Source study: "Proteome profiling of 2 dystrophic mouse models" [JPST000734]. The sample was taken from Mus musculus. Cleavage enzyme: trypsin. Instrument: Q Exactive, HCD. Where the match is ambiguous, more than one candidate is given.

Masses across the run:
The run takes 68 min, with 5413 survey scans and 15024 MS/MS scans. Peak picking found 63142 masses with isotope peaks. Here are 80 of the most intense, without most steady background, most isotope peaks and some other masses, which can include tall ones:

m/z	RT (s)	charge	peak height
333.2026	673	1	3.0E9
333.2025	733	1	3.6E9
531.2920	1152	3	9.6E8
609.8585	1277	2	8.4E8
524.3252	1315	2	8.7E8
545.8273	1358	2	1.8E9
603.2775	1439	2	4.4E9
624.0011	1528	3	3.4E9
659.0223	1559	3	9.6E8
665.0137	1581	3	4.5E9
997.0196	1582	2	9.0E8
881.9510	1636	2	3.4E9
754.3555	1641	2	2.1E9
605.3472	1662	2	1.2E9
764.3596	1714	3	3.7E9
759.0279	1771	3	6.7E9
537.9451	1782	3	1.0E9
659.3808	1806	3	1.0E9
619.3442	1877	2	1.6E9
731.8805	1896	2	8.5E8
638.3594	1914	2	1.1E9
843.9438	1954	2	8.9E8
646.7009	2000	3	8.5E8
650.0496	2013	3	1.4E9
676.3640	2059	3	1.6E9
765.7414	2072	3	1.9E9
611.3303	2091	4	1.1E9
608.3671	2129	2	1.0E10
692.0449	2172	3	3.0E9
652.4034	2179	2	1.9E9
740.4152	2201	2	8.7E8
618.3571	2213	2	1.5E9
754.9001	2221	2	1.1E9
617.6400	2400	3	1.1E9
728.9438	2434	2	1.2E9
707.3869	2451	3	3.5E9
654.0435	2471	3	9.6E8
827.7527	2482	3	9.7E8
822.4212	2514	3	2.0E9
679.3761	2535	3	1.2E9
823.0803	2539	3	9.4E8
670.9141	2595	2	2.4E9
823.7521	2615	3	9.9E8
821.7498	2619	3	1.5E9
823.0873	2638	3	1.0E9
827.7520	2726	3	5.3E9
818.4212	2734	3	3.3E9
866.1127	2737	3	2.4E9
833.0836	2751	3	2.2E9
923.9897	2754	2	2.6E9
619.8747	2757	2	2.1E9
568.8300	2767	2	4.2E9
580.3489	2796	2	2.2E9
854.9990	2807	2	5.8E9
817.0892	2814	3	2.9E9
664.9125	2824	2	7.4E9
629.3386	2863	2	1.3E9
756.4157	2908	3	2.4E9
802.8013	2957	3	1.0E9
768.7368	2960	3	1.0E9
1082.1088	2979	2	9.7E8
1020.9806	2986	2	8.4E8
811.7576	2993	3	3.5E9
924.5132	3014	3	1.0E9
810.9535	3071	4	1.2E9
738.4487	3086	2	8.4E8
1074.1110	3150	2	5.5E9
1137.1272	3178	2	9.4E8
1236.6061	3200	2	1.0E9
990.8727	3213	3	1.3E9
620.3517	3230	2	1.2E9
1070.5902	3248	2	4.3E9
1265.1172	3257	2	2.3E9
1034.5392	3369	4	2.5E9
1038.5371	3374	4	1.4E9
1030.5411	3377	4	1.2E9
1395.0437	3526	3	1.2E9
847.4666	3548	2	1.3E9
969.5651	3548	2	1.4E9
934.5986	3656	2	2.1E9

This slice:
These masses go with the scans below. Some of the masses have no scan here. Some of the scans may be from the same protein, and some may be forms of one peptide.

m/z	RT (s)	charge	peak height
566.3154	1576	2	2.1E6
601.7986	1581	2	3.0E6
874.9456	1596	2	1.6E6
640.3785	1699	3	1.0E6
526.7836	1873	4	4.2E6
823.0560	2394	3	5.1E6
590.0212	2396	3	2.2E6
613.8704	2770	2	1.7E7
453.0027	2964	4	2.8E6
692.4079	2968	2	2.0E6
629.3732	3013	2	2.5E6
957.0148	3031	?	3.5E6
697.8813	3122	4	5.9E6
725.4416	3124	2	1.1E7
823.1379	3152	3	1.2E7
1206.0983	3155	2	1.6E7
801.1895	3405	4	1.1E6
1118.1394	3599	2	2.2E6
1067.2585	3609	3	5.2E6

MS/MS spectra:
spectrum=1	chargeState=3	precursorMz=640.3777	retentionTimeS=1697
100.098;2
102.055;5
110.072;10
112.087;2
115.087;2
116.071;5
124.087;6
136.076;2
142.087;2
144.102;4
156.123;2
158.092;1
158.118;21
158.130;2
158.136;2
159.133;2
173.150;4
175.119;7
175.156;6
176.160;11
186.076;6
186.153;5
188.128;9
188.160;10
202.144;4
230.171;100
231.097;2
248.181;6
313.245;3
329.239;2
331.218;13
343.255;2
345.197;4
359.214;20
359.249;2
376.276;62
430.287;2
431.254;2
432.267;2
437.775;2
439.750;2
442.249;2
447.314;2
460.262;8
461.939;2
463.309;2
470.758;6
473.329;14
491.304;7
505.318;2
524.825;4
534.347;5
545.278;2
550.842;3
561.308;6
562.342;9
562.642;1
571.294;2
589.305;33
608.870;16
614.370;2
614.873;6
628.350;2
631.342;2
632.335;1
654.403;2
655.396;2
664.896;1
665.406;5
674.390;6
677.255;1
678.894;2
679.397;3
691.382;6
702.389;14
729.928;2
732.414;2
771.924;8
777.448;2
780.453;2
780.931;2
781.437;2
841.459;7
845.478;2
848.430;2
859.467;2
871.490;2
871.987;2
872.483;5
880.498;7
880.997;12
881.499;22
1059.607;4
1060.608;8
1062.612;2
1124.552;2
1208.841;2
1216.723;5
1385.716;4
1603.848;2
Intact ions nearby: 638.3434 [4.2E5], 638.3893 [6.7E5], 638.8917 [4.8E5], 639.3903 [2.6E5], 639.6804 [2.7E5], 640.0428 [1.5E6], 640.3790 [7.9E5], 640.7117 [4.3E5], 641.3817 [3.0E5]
Matched peaks:
- y1, 376.276
- y2, 491.304
- y3, 562.342
- y4, 691.382
- y5++, 524.825
- y7, 1216.723
- y7++, 608.870
- y8++, 665.406
- y9++, 729.928
- y10++, 780.453
- b1, 359.214
- b2, 460.262
- b3, 589.305
- b4, 702.389
- b7++, 614.370
- b8++, 678.894
- b10++, 771.924
- y1-NH3, 359.249
- b2-H2O, 442.249
- b3-H2O, 571.294
- b5-H2O, 781.437
- a1, 331.218
- a2, 432.267
- a3, 561.308
- a4, 674.390
- PAK(+229.16)E internal, 655.396
- PAK(+229.16)EAD internal, 841.459
- imm. E, 102.055
- intact tag, 230.171
- b7++ isotope, 614.873
- b8++ isotope, 679.397
Leading candidate: (+229.16)-ETELPAK(+229.16)EADK(+229.16) isolated at M+1
ID confidence: very strong

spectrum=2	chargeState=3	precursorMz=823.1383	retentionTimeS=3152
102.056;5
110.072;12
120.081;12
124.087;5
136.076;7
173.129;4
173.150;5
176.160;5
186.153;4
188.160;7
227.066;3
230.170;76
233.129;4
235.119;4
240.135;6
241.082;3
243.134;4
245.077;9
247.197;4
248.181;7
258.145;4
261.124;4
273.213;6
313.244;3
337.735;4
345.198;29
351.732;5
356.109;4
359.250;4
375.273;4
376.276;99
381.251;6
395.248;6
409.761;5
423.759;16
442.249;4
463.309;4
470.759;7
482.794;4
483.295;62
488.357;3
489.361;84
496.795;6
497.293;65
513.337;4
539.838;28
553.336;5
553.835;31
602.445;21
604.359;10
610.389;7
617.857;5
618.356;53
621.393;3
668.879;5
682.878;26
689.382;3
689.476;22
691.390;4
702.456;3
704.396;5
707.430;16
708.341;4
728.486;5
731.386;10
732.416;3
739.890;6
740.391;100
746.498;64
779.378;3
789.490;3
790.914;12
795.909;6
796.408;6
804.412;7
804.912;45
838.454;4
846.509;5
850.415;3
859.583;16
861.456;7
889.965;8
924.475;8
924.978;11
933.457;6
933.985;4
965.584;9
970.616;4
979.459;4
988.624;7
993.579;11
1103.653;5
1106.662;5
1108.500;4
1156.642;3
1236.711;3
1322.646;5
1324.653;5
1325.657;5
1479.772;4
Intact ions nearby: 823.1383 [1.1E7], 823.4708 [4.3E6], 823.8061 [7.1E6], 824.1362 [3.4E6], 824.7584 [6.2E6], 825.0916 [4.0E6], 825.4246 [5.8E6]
Matched peaks:
- y1, 376.276
- y2, 489.361
- y3, 602.445
- y4, 689.476
- y5, 746.498
- y6, 859.583
- y7, 988.624
- y8, 1103.653
- b1, 345.198
- b2, 702.456
- b2++, 351.732
- b3, 789.490
- b3++, 395.248
- b4, 846.509
- b4++, 423.759
- b5, 993.579
- b5++, 497.293
- b6, 1106.662
- b6++, 553.835
- b7++, 618.356
- b8++, 682.878
- b9, 1479.772
- b9++, 740.391
- b10++, 804.912
- b11++, 861.456
- b12++, 889.965
- y1-NH3, 359.250
- y5-H2O, 728.486
- y7-H2O, 970.616
- b9-H2O++, 731.386
- b10-H2O++, 795.909
- b13-H2O++, 924.475
- a5, 965.584
- ED-H2O internal, 227.066
- LGS-H2O internal, 240.135
- IE internal, 243.134
- ED internal, 245.077
- LGS internal, 258.145
- imm. E, 102.056
- imm. F, 120.081
- intact tag, 230.170
- b10-H2O++ isotope, 796.408
- b13-H2O++ isotope, 924.978
Leading candidate: (+229.16)-DK(+229.16)SGFIEEDELGSILK(+229.16)
ID confidence: very strong

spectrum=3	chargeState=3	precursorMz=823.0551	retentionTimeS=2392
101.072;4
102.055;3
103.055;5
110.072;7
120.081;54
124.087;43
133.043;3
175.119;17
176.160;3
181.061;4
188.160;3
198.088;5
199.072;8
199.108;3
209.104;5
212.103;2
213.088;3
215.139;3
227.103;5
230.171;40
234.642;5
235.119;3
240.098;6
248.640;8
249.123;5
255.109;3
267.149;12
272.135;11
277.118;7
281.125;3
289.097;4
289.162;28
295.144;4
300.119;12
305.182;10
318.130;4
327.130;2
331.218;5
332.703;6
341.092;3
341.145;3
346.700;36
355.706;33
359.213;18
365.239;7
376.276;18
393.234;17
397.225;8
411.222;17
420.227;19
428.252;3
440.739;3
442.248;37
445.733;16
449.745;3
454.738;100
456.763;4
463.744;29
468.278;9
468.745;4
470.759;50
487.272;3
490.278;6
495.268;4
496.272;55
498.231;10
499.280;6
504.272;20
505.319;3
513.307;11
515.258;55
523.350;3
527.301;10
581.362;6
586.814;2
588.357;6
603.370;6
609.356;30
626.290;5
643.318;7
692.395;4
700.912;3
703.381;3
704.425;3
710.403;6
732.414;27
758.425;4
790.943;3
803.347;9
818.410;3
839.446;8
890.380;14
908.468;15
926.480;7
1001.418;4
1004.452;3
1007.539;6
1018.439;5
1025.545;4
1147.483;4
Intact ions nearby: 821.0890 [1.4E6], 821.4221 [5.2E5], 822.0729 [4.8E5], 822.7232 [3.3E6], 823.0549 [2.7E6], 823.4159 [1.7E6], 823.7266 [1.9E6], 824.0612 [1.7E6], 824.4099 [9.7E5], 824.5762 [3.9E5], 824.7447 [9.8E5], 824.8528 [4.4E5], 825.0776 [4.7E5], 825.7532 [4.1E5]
Matched peaks:
- y1, 175.119
- y2, 289.162
- y4, 515.258
- y5, 643.318
- y6, 803.347
- y7, 890.380
- y8, 1018.439
- y9, 1147.483
- b1, 359.213
- b2, 496.272
- b2++, 248.640
- b3, 609.356
- b3++, 305.182
- b4, 710.403
- b4++, 355.706
- b5, 839.446
- b5++, 420.227
- b6, 926.480
- b6++, 463.744
- b7, 1025.545
- b8++, 586.814
- y2-NH3, 272.135
- y4-NH3, 498.231
- y5-NH3, 626.290
- y8-NH3, 1001.418
- b4-H2O, 692.395
- b4-H2O++, 346.700
- b5-H2O++, 411.222
- b6-H2O, 908.468
- b6-H2O++, 454.738
- b7-H2O, 1007.539
- b7-H2O++, 504.272
- a1, 331.218
- a2, 468.278
- a3, 581.362
- PE-CO internal, 199.108
- LT internal, 215.139
- PE internal, 227.103
- FE-CO internal, 249.123
- FF-CO internal, 267.149
- FE internal, 277.118
- C(+57.02)Q internal, 289.097
- FF internal, 295.144
- TES-H2O internal, 300.119
- TES internal, 318.130
- PEN internal, 341.145
- imm. Q, 101.072
- imm. E, 102.055
- imm. H, 110.072
- imm. F, 120.081
- imm. C(cam), 133.043
- intact tag, 230.171
Leading candidate: (+229.16)-EHLTESVFFEQSC(+57.02)QPENR isolated at M+1
ID confidence: strong

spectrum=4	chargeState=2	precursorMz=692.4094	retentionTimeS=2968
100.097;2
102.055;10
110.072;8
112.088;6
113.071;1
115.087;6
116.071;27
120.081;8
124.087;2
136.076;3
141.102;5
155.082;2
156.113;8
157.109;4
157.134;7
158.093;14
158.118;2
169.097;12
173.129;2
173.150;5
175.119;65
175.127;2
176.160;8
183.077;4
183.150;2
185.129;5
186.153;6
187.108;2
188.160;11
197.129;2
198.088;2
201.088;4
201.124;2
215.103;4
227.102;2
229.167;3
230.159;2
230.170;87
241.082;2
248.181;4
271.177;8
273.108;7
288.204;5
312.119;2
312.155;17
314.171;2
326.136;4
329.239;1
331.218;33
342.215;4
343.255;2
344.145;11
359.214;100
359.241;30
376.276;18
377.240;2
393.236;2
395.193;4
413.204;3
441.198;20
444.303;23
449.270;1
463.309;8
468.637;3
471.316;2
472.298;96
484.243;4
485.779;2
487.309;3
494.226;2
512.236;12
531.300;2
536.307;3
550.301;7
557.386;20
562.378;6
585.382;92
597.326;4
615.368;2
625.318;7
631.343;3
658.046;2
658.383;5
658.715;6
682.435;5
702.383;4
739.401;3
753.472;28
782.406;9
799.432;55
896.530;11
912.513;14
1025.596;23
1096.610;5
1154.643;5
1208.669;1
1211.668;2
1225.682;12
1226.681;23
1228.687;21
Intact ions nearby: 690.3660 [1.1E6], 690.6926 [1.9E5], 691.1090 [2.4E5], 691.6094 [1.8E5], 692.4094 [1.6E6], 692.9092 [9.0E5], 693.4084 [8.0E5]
Matched peaks:
- y1, 175.119
- y2, 288.204
- y3, 359.241
- y5, 631.343
- y6, 702.383
- y7, 799.432
- y8, 912.513
- y9, 1025.596
- b1, 359.214
- b2, 472.298
- b3, 585.382
- b4, 682.435
- b5, 753.472
- b6, 896.530
- b8, 1096.610
- y1-H2O, 157.109
- y1-NH3, 158.093
- y2-NH3, 271.177
- y3-NH3, 342.215
- y7-NH3, 782.406
- a1, 331.218
- a2, 444.303
- a3, 557.386
- PA-CO internal, 141.102
- AL-CO internal, 157.134
- PA internal, 169.097
- EA-H2O internal, 183.077
- AL internal, 185.129
- AE(+14.02)-CO internal, 187.108
- EA internal, 201.088
- AE(+14.02) internal, 215.103
- E(+14.02)E internal, 273.108
- PAE(+14.02) internal, 312.155
- EAL internal, 314.171
- AE(+14.02)E-H2O internal, 326.136
- AE(+14.02)E internal, 344.145
- PAE(+14.02)E internal, 441.198
- PAE(+14.02)EA internal, 512.236
- PAE(+14.02)EAL internal, 625.318
- imm. E, 102.055
- imm. R-NH3, 112.088
- intact tag, 230.170
Leading candidate: (+229.16)-ELIPAE(+14.02)EALR
ID confidence: strong

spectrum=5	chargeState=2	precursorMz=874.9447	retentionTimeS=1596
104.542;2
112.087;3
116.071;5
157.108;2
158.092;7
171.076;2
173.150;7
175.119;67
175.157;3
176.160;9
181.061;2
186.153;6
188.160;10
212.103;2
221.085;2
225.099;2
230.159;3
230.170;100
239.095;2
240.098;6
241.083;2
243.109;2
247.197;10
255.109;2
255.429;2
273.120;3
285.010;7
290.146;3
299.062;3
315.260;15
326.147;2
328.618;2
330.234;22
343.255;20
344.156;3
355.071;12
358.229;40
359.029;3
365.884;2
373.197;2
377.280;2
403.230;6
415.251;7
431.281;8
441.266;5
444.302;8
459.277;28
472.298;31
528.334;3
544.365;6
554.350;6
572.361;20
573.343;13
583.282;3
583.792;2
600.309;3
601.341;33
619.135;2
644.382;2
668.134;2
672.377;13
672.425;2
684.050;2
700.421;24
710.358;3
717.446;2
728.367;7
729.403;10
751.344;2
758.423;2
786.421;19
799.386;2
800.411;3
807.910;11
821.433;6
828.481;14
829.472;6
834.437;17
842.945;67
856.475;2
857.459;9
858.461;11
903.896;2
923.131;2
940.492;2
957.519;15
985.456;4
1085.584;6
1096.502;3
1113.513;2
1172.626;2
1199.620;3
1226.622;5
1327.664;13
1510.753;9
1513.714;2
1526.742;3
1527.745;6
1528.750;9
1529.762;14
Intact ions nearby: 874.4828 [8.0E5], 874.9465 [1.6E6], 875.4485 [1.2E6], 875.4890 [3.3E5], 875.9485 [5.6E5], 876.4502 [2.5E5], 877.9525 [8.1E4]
Matched peaks:
- y1, 175.119
- y2, 290.146
- y3, 403.230
- b1, 358.229
- b2, 459.277
- b3, 572.361
- b4, 700.421
- b5, 828.481
- b6, 957.519
- b7, 1085.584
- b8, 1199.620
- y1-H2O, 157.108
- y1-NH3, 158.092
- y2-NH3, 273.120
- y5-CH4SO, 600.309
- y6-CH4SO, 728.367
- y11-CH4SO, 1327.664
- b2-H2O, 441.266
- b3-H2O, 554.350
- b6-NH3, 940.492
- a1, 330.234
- a2, 431.281
- a3, 544.365
- a4, 672.425
- parent-CH4SO++, 842.945
- imm. R-NH3, 112.087
- intact tag, 230.170
Leading candidate: (+229.16)-QTLQQEQNM(+15.99)LDR
ID confidence: very strong

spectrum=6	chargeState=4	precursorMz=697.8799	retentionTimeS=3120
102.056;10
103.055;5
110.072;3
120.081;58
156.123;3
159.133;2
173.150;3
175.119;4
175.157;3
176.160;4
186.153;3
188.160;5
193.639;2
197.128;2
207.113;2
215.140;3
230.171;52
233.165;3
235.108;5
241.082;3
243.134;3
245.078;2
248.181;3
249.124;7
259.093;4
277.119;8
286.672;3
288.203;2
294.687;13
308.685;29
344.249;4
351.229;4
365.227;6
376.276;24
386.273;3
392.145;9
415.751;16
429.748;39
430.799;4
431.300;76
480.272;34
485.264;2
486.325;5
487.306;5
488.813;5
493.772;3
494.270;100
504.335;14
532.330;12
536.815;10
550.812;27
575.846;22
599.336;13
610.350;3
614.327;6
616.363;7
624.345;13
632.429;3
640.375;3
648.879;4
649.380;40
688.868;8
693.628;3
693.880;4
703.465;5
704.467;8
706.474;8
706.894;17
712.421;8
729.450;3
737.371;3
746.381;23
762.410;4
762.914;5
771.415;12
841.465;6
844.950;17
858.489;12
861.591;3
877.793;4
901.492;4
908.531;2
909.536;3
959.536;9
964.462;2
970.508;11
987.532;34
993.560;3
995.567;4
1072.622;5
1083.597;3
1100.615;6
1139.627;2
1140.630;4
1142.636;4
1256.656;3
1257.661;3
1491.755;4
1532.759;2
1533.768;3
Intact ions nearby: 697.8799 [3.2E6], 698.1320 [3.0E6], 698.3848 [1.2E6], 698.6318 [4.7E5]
Matched peaks:
- y1, 376.276
- y2, 504.335
- y3, 861.591
- y3++, 431.300
- y4++, 488.813
- y5++, 532.330
- y6++, 575.846
- y7++, 649.380
- y8++, 706.894
- y9++, 771.415
- y10++, 844.950
- y11++, 901.492
- b1, 386.273
- b1++, 193.639
- b3, 616.363
- b3++, 308.685
- b4, 729.450
- b4++, 365.227
- b5, 858.489
- b5++, 429.748
- b6, 987.532
- b6++, 494.270
- b7, 1100.615
- b7++, 550.812
- b8++, 624.345
- b9++, 688.868
- b10, 1491.755
- b10++, 746.381
- b14++, 964.462
- y2-H2O, 486.325
- y2-NH3, 487.306
- y7-H2O++, 640.375
- b3-NH3, 599.336
- b4-NH3, 712.421
- b5-NH3, 841.465
- b6-NH3, 970.508
- b6-H2O++, 485.264
- b7-NH3, 1083.597
- b10-H2O++, 737.371
- a6, 959.536
- a7, 1072.622
- parent-NH3++++, 693.628
- FS-CO internal, 207.113
- EI-CO internal, 215.140
- FS internal, 235.108
- EE-H2O internal, 241.082
- EI internal, 243.134
- ED internal, 245.078
- FE-CO internal, 249.124
- EE internal, 259.093
- FE internal, 277.119
- FED internal, 392.145
- imm. E, 102.056
- imm. F, 120.081
- intact tag, 230.171
- parent-NH3++++ isotope, 693.880
Leading candidate: (+229.16)-RTEIEEIFEDFSSDK(+229.16)QK(+229.16)
ID confidence: very strong

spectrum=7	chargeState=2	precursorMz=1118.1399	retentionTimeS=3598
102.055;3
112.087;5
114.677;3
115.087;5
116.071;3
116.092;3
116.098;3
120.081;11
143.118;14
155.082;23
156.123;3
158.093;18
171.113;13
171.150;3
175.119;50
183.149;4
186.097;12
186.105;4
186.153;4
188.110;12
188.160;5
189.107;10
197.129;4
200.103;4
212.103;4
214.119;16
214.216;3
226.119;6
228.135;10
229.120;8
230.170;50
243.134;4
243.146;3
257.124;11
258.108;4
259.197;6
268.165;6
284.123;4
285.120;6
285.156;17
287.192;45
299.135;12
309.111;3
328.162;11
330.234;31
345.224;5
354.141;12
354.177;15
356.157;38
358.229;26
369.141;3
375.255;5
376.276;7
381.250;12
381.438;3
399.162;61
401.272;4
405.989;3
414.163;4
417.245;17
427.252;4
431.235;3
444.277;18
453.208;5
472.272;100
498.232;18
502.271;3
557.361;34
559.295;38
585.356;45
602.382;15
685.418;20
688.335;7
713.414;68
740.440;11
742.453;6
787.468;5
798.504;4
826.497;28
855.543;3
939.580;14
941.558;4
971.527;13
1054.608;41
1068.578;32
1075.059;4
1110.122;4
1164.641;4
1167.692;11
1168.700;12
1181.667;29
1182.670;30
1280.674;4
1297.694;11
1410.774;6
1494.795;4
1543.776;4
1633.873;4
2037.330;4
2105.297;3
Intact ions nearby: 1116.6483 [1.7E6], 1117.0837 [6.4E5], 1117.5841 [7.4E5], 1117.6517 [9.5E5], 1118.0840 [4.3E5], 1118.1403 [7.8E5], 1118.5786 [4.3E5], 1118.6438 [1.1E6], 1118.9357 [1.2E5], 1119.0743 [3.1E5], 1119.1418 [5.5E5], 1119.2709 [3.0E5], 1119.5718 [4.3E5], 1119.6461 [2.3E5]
Matched peaks:
- y1, 175.119
- y4, 431.235
- y5, 502.271
- y6, 559.295
- y7, 688.335
- y10, 971.527
- y11, 1068.578
- y12, 1181.667
- b1, 287.192
- b2, 358.229
- b3, 472.272
- b4, 585.356
- b5, 713.414
- b6, 826.497
- b7, 939.580
- b8, 1054.608
- b9, 1167.692
- y1-NH3, 158.093
- y12-NH3, 1164.641
- a1, 259.197
- a2, 330.234
- a3, 444.277
- a4, 557.361
- a5, 685.418
- a6, 798.504
- GI-CO internal, 143.118
- PG internal, 155.082
- GI internal, 171.113
- AQ internal, 200.103
- NI internal, 228.135
- LD internal, 229.120
- IE internal, 243.134
- AQG internal, 257.124
- EGA internal, 258.108
- LPG internal, 268.165
- GAAQ internal, 328.162
- LPGI internal, 381.250
- imm. E, 102.055
- imm. R-NH3, 112.087
- intact tag, 230.170
- b9 isotope, 1168.700
- y12 isotope, 1182.670
Leading candidate: (+229.16)-GANIQLLDLPGIIEGAAQGR
ID confidence: very strong

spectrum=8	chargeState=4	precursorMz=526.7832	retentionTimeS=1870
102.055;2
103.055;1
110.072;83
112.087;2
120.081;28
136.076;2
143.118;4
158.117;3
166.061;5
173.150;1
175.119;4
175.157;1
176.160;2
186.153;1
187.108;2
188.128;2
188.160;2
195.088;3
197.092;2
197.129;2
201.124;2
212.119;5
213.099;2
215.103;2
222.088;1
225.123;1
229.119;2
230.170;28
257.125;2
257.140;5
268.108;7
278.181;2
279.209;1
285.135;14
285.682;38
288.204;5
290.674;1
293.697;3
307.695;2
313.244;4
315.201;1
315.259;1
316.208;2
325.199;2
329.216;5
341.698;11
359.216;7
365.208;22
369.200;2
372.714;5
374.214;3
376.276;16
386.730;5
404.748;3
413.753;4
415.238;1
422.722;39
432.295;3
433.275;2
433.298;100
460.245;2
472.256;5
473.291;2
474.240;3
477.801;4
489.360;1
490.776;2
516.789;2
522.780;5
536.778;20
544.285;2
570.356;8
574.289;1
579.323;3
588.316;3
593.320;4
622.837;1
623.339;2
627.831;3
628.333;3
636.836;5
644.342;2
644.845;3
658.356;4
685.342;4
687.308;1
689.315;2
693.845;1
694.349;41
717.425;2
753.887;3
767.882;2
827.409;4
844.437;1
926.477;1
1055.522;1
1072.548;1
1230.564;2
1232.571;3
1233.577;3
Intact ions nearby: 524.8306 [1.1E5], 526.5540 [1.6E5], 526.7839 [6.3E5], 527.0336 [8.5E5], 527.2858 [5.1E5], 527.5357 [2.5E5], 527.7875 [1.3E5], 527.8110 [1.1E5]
Matched peaks:
- y1, 376.276
- y2, 433.298
- y3, 570.356
- y3++, 285.682
- y4, 717.425
- y4++, 359.216
- y6++, 460.245
- y7++, 516.789
- b2++, 307.695
- b3++, 365.208
- b4, 844.437
- b4++, 422.722
- b5++, 472.256
- b6, 1072.548
- b6++, 536.778
- b7++, 593.320
- b8++, 636.836
- b9++, 694.349
- b10++, 767.882
- b4-NH3, 827.409
- b5-NH3, 926.477
- b6-NH3, 1055.522
- b8-H2O++, 627.831
- b9-H2O++, 685.342
- DV-CO internal, 187.108
- HG internal, 195.088
- LS internal, 201.124
- DV internal, 215.103
- VE internal, 229.119
- FH-CO internal, 257.140
- FH internal, 285.135
- imm. E, 102.055
- imm. H, 110.072
- imm. R-NH3, 112.087
- imm. F, 120.081
- intact tag, 230.170
- b8-H2O++ isotope, 628.333
Leading candidate: (+229.16)-RK(+100.02)DDVELSDFHGK(+229.16)
ID confidence: strong

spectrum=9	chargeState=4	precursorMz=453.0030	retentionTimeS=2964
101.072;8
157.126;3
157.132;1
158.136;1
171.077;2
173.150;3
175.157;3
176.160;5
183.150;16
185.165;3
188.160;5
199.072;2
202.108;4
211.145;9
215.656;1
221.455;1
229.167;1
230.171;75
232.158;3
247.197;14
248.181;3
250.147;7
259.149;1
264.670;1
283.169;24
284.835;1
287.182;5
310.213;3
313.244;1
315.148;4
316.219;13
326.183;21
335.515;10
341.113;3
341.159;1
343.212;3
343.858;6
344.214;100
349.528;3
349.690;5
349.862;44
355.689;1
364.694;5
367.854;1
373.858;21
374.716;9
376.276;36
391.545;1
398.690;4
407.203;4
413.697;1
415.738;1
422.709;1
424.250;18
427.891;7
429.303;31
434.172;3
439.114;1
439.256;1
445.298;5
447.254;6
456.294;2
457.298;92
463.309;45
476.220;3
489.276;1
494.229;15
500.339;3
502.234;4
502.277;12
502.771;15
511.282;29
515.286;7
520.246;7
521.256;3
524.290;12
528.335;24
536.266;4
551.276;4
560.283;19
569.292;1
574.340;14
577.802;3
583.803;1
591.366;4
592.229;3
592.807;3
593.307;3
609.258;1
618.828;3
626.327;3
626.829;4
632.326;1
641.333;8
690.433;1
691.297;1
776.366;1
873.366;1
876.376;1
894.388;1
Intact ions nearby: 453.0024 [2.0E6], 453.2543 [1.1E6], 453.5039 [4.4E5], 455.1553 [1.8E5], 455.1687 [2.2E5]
Matched peaks:
- y1, 376.276
- y2, 463.309
- y2++, 232.158
- y3, 591.366
- y4, 690.433
- y7++, 536.266
- y8++, 592.807
- y9++, 641.333
- b1, 344.214
- b2, 457.298
- b3, 528.335
- y2-H2O, 445.298
- y3-NH3, 574.340
- y3-H2O++, 287.182
- y5-NH3++, 413.697
- y8-H2O++, 583.803
- y9-H2O++, 632.326
- a1, 316.219
- a2, 429.303
- a3, 500.339
- PL-CO internal, 183.150
- PL internal, 211.145
- PLV internal, 310.213
- PLVE internal, 439.256
- PLVED(+37.95) internal, 592.229
- PLVED(+37.95)V internal, 691.297
- imm. Q, 101.072
- intact tag, 230.171
- y8++ isotope, 593.307
Leading candidate: (+229.16)-NLAPLVEDVQSK(+229.16) + a calcium ion in place of two protons (+37.947 Da) (site open)
ID confidence: strong

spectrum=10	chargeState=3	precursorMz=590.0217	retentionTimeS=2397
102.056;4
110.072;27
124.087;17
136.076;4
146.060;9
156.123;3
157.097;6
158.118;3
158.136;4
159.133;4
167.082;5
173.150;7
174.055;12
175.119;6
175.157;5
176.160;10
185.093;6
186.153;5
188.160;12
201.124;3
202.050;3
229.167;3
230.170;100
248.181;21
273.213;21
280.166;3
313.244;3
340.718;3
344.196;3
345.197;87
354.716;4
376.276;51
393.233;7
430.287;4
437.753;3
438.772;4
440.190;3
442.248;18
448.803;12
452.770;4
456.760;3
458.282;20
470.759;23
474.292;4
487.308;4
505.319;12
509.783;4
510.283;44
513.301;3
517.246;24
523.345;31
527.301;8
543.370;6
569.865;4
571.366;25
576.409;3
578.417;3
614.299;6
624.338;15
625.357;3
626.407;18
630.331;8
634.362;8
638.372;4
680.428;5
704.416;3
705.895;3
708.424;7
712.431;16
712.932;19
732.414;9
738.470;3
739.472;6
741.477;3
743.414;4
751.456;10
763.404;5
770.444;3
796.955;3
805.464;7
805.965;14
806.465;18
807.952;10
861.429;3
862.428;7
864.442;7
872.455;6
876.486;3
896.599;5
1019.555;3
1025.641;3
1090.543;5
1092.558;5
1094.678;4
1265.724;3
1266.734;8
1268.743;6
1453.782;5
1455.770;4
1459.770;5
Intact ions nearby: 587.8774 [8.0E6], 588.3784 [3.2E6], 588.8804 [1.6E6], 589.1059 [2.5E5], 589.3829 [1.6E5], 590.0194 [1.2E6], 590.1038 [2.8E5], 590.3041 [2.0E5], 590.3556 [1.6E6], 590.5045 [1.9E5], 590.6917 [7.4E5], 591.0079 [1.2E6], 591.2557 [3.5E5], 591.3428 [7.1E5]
Matched peaks:
- y1, 376.276
- y3, 896.599
- y3++, 448.803
- y4, 1025.641
- y5++, 569.865
- y6++, 626.407
- y8++, 712.431
- b1, 345.197
- b3, 517.246
- b4, 630.331
- b5, 743.414
- b6, 872.455
- imm. E, 102.056
- imm. Y, 136.076
- intact tag, 230.170
- y8++ isotope, 712.932
Leading candidate: (+229.16)-N(+0.98)GDILEYK(+229.16)K(+229.16)
ID confidence: very strong

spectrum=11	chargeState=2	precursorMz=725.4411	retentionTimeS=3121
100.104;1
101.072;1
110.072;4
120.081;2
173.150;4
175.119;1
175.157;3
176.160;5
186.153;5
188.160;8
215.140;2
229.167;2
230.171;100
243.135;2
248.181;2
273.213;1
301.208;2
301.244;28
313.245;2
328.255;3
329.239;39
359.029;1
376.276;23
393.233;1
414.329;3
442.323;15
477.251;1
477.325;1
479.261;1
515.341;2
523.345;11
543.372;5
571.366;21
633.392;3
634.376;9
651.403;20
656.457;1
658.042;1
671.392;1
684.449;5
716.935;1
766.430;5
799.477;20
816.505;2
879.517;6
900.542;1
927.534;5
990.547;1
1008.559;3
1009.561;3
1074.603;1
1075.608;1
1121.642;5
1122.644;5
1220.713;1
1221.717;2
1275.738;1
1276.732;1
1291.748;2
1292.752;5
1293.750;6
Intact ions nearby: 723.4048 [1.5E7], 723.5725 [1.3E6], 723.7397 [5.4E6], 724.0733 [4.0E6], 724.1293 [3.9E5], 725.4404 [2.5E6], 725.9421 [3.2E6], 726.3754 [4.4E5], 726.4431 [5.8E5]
Matched peaks:
- y1, 376.276
- y2, 523.345
- y3, 651.403
- y4, 766.430
- y5, 879.517
- y6, 1008.559
- y7, 1121.642
- b1, 329.239
- b2, 442.323
- b3, 571.366
- b4, 684.449
- b5, 799.477
- b6, 927.534
- b7, 1074.603
- y3-H2O, 633.392
- y3-NH3, 634.376
- y6-H2O, 990.547
- a1, 301.244
- a2, 414.329
- a3, 543.372
- a4, 656.457
- LE-CO internal, 215.140
- LE internal, 243.135
- imm. Q, 101.072
- imm. F, 120.081
- intact tag, 230.171
- y6 isotope, 1009.561
- b7 isotope, 1075.608
- y7 isotope, 1122.644
Leading candidate: (+229.16)-VLELDQFK(+229.16)
ID confidence: very strong

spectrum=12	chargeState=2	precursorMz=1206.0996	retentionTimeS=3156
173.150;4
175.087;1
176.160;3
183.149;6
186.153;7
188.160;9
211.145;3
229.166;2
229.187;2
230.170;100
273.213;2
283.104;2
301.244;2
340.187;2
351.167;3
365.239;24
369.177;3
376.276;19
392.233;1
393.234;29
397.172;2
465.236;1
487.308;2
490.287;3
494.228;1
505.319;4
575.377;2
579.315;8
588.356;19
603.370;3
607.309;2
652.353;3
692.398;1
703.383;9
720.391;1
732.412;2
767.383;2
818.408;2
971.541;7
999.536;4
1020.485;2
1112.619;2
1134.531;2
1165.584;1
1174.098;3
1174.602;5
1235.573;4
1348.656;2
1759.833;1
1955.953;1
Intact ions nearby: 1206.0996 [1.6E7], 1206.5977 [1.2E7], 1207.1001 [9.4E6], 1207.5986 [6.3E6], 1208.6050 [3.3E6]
Matched peaks: -
Leading candidate: no reliable match

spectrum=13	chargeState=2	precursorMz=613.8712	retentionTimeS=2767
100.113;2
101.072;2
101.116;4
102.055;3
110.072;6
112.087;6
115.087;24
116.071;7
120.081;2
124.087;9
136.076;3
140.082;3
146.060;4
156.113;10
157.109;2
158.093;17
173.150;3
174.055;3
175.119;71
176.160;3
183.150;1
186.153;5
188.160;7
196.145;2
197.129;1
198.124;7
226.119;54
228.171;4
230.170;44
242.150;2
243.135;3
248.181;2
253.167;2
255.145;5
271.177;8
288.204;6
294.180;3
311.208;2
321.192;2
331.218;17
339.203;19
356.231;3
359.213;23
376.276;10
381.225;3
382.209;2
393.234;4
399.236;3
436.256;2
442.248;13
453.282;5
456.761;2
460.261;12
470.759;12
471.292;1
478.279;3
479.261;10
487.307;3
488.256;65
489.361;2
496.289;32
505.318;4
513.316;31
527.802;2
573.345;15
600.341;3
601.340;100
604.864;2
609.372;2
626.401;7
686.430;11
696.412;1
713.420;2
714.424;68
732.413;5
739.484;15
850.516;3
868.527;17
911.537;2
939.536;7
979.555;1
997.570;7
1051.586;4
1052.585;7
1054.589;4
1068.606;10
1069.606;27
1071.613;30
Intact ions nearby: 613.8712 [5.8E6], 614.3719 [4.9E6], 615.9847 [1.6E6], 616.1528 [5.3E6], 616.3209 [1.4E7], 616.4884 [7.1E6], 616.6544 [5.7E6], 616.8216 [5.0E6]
Matched peaks:
- y1, 175.119
- y2, 288.204
- y4, 513.316
- y5, 626.401
- y6, 739.484
- y7, 868.527
- b1, 359.213
- b2, 488.256
- b3, 601.340
- b4, 714.424
- b6, 939.536
- y1-H2O, 157.109
- y1-NH3, 158.093
- y2-NH3, 271.177
- y3-NH3, 399.236
- y4-NH3, 496.289
- y5-NH3, 609.372
- y7-H2O, 850.516
- b4-H2O, 696.412
- a1, 331.218
- a2, 460.261
- a3, 573.345
- a4, 686.430
- a6, 911.537
- parent-H2O++, 604.864
- PQ-CO internal, 198.124
- PQ internal, 226.119
- QL internal, 242.150
- EL internal, 243.135
- IPQ internal, 339.203
- imm. Q, 101.072
- imm. E, 102.055
- imm. R-NH3, 112.087
- intact tag, 230.170
Leading candidate: (+229.16)-EELIPQLR
ID confidence: very strong

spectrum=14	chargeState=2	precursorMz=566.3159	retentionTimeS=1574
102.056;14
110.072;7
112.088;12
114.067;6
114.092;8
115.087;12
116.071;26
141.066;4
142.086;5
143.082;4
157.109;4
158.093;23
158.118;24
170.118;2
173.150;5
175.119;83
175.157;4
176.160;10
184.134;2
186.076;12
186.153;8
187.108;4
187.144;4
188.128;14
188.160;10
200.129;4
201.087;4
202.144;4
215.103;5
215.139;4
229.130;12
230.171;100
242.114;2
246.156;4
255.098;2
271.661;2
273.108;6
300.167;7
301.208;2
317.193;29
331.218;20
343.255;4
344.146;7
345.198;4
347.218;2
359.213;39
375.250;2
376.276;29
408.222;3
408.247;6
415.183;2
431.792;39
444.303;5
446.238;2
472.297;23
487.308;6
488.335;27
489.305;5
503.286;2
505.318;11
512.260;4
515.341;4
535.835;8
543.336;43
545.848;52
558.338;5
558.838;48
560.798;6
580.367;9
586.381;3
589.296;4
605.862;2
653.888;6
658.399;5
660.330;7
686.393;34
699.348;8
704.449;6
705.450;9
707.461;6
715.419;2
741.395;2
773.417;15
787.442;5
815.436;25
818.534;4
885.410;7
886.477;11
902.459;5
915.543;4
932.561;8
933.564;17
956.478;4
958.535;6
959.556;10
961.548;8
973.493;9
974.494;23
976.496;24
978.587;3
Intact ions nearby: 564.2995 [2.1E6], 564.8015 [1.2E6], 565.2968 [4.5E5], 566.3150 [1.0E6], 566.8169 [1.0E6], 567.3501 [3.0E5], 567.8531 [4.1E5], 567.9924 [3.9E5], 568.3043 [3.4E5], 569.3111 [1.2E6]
Matched peaks:
- y1, 175.119
- y2, 246.156
- y3, 317.193
- y4, 446.238
- y5, 589.296
- y6, 660.330
- y7, 773.417
- b1, 359.213
- b2, 472.297
- b3, 543.336
- b4, 686.393
- b5, 815.436
- b6, 886.477
- y1-H2O, 157.109
- y1-NH3, 158.093
- y2-NH3, 229.130
- y3-NH3, 300.167
- a1, 331.218
- a2, 444.303
- a3, 515.341
- a4, 658.399
- a5, 787.442
- AE(+14.02)E internal, 344.146
- AE(+14.02)EA internal, 415.183
- imm. E, 102.056
- imm. R-NH3, 112.088
- intact tag, 230.171
Leading candidate: (+229.16)-ELAE(+14.02)EAAR
ID confidence: strong

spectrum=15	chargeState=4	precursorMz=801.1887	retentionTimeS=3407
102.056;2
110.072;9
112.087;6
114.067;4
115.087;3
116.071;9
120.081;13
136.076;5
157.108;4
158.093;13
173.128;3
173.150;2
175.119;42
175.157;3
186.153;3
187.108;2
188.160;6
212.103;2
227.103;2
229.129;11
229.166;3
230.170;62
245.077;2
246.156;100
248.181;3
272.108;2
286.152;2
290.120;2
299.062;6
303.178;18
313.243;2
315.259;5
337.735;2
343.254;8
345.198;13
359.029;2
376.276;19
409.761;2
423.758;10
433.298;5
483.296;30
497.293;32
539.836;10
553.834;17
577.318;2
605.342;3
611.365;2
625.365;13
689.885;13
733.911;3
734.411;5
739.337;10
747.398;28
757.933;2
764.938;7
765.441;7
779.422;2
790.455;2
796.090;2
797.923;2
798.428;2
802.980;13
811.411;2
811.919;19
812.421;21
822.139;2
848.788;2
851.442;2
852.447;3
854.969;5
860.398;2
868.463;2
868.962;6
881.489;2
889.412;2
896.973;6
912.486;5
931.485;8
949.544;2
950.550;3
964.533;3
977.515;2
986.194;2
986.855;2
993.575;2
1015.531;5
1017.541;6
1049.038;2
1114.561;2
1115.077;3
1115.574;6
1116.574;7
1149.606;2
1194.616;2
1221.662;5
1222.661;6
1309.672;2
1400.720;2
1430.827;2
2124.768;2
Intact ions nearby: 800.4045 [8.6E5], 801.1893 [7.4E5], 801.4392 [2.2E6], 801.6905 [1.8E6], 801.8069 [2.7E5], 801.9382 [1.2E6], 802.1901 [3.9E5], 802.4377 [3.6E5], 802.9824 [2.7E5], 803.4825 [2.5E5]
Compared with scan 2, the neutral mass is about 734.33 Da heavier. The peaks in common include that scan's b1, b4++, b5, b5++ and b6++.
Matched peaks:
- y1, 175.119
- y2, 246.156
- y7, 739.337
- y9++, 605.342
- y12++, 733.911
- y13++, 790.455
- y14++, 854.969
- y15++, 912.486
- b1, 345.198
- b4++, 423.758
- b5, 993.575
- b5++, 497.293
- b6++, 553.834
- b7++, 625.365
- b8++, 689.885
- b9++, 747.398
- b10++, 811.919
- b11++, 868.463
- b12++, 896.973
- b21+++, 986.194
- y1-H2O, 157.108
- y1-NH3, 158.093
- y2-NH3, 229.129
- b13-H2O++, 931.485
- ED internal, 245.077
- imm. E, 102.056
- imm. R-NH3, 112.087
- imm. F, 120.081
- intact tag, 230.170
- b10++ isotope, 812.421
Leading candidate: (+229.16)-DK(+229.16)SGFIE(+14.02)EDELGSILK(+229.16)GFSSDAR
ID confidence: moderate
Alternative assignments: (+229.16)-DK(+229.16)SGFIEE(+14.02)DELGSILK(+229.16)GFSSDAR (very weak)

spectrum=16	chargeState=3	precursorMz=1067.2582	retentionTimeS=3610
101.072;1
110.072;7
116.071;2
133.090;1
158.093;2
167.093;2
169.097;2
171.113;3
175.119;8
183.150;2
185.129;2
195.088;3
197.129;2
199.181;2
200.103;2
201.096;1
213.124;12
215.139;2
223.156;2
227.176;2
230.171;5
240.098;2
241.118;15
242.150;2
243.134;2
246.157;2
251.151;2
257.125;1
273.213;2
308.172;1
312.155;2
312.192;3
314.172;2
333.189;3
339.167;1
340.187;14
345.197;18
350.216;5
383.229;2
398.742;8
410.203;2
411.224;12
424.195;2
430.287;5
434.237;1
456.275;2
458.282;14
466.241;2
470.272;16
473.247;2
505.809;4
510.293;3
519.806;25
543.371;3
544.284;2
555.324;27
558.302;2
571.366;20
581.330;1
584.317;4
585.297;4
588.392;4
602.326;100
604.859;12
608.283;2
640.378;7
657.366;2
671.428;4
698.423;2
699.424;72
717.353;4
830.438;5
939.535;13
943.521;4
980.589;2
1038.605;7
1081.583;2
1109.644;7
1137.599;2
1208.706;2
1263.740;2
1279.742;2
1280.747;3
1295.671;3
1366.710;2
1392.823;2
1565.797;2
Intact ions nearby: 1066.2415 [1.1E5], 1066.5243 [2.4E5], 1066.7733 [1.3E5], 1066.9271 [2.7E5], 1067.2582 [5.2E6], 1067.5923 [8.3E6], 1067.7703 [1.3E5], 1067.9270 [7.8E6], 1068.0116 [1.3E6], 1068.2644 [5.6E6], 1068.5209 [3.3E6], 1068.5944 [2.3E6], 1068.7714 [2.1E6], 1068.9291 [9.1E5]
Matched peaks:
- y1, 175.119
- y2, 246.157
- y3, 333.189
- y4, 434.237
- y6, 602.326
- y7, 717.353
- y8, 830.438
- y9, 943.521
- y11, 1137.599
- y13, 1295.671
- y14, 1366.710
- y16, 1565.797
- y22++, 1081.583
- b1, 345.197
- b2, 458.282
- b3, 571.366
- b4, 699.424
- b6, 939.535
- b7, 1038.605
- b8, 1109.644
- b9, 1208.706
- b10, 1279.742
- b11, 1392.823
- y1-NH3, 158.093
- y6-H2O, 584.317
- y6-NH3, 585.297
- a2, 430.287
- a3, 543.371
- a4, 671.428
- GH-CO internal, 167.093
- PA internal, 169.097
- VA internal, 171.113
- AL internal, 185.129
- GH internal, 195.088
- LL-CO internal, 199.181
- AQ internal, 200.103
- PE(+14.02)-CO internal, 213.124
- E(+14.02)V-CO internal, 215.139
- HI-CO internal, 223.156
- LL internal, 227.176
- PE(+14.02) internal, 241.118
- LQ internal, 242.150
- E(+14.02)V internal, 243.134
- HI internal, 251.151
- QAG internal, 257.125
- GHI internal, 308.172
- E(+14.02)VA internal, 314.172
- PE(+14.02)V internal, 340.187
- PE(+14.02)VA internal, 411.224
- PE(+14.02)VAV internal, 510.293
- PE(+14.02)VAVA internal, 581.330
- imm. Q, 101.072
- imm. H, 110.072
- intact tag, 230.171
- b10 isotope, 1280.747
Leading candidate: (+229.16)-DLLQPE(+14.02)VAVALLEAQAGTGHIIDPATSAR
ID confidence: strong

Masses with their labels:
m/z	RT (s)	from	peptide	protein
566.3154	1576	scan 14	(+229.16)-ELAE(+14.02)EAAR	Plec
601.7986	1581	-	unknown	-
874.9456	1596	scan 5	(+229.16)-QTLQQEQNM(+15.99)LDR	Plec
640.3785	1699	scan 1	(+229.16)-ETELPAK(+229.16)EADK(+229.16) isolated at M+1	Plec
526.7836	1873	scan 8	(+229.16)-RK(+100.02)DDVELSDFHGK(+229.16)	Pdpr
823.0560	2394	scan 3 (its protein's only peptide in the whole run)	(+229.16)-EHLTESVFFEQSC(+57.02)QPENR isolated at M+1	Mospd1 (rests on one peptide)
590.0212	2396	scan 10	(+229.16)-N(+0.98)GDILEYK(+229.16)K(+229.16)	Tln2
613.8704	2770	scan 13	(+229.16)-EELIPQLR	Usp47
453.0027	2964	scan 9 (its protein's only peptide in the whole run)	(+229.16)-NLAPLVEDVQSK(+229.16) and a calcium ion in place of two protons (+37.947 Da), position not fixed by the fragments	Apoa4 (rests on one peptide)
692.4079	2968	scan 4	(+229.16)-ELIPAE(+14.02)EALR	Plec
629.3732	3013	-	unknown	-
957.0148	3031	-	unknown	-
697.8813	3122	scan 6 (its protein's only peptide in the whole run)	(+229.16)-RTEIEEIFEDFSSDK(+229.16)QK(+229.16)	Plcd4 (rests on one peptide)
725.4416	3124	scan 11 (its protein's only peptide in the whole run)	(+229.16)-VLELDQFK(+229.16)	Xrcc6 (rests on one peptide)
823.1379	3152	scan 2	(+229.16)-DK(+229.16)SGFIEEDELGSILK(+229.16)	Pvalb
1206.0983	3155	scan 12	unknown	-
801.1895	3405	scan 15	(+229.16)-DK(+229.16)SGFIE(+14.02)EDELGSILK(+229.16)GFSSDAR (site uncertain)	Pvalb
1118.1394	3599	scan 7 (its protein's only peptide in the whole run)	(+229.16)-GANIQLLDLPGIIEGAAQGR	Drg2 (rests on one peptide)
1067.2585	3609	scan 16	(+229.16)-DLLQPE(+14.02)VAVALLEAQAGTGHIIDPATSAR	Plec

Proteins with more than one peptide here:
- Scans 1, 4, 5, 14 and 16: 5 peptides of Plectin (Plec, Q9QXS1). These scans cover residues 474-484, 1943-1950, 2212-2223, 3191-3219 and 3933-3942 of its 4691 residues.
- Scans 2 and 15: 2 peptides of Parvalbumin alpha (Pvalb, P32848). These scans cover residues 54-76 of its 110 residues.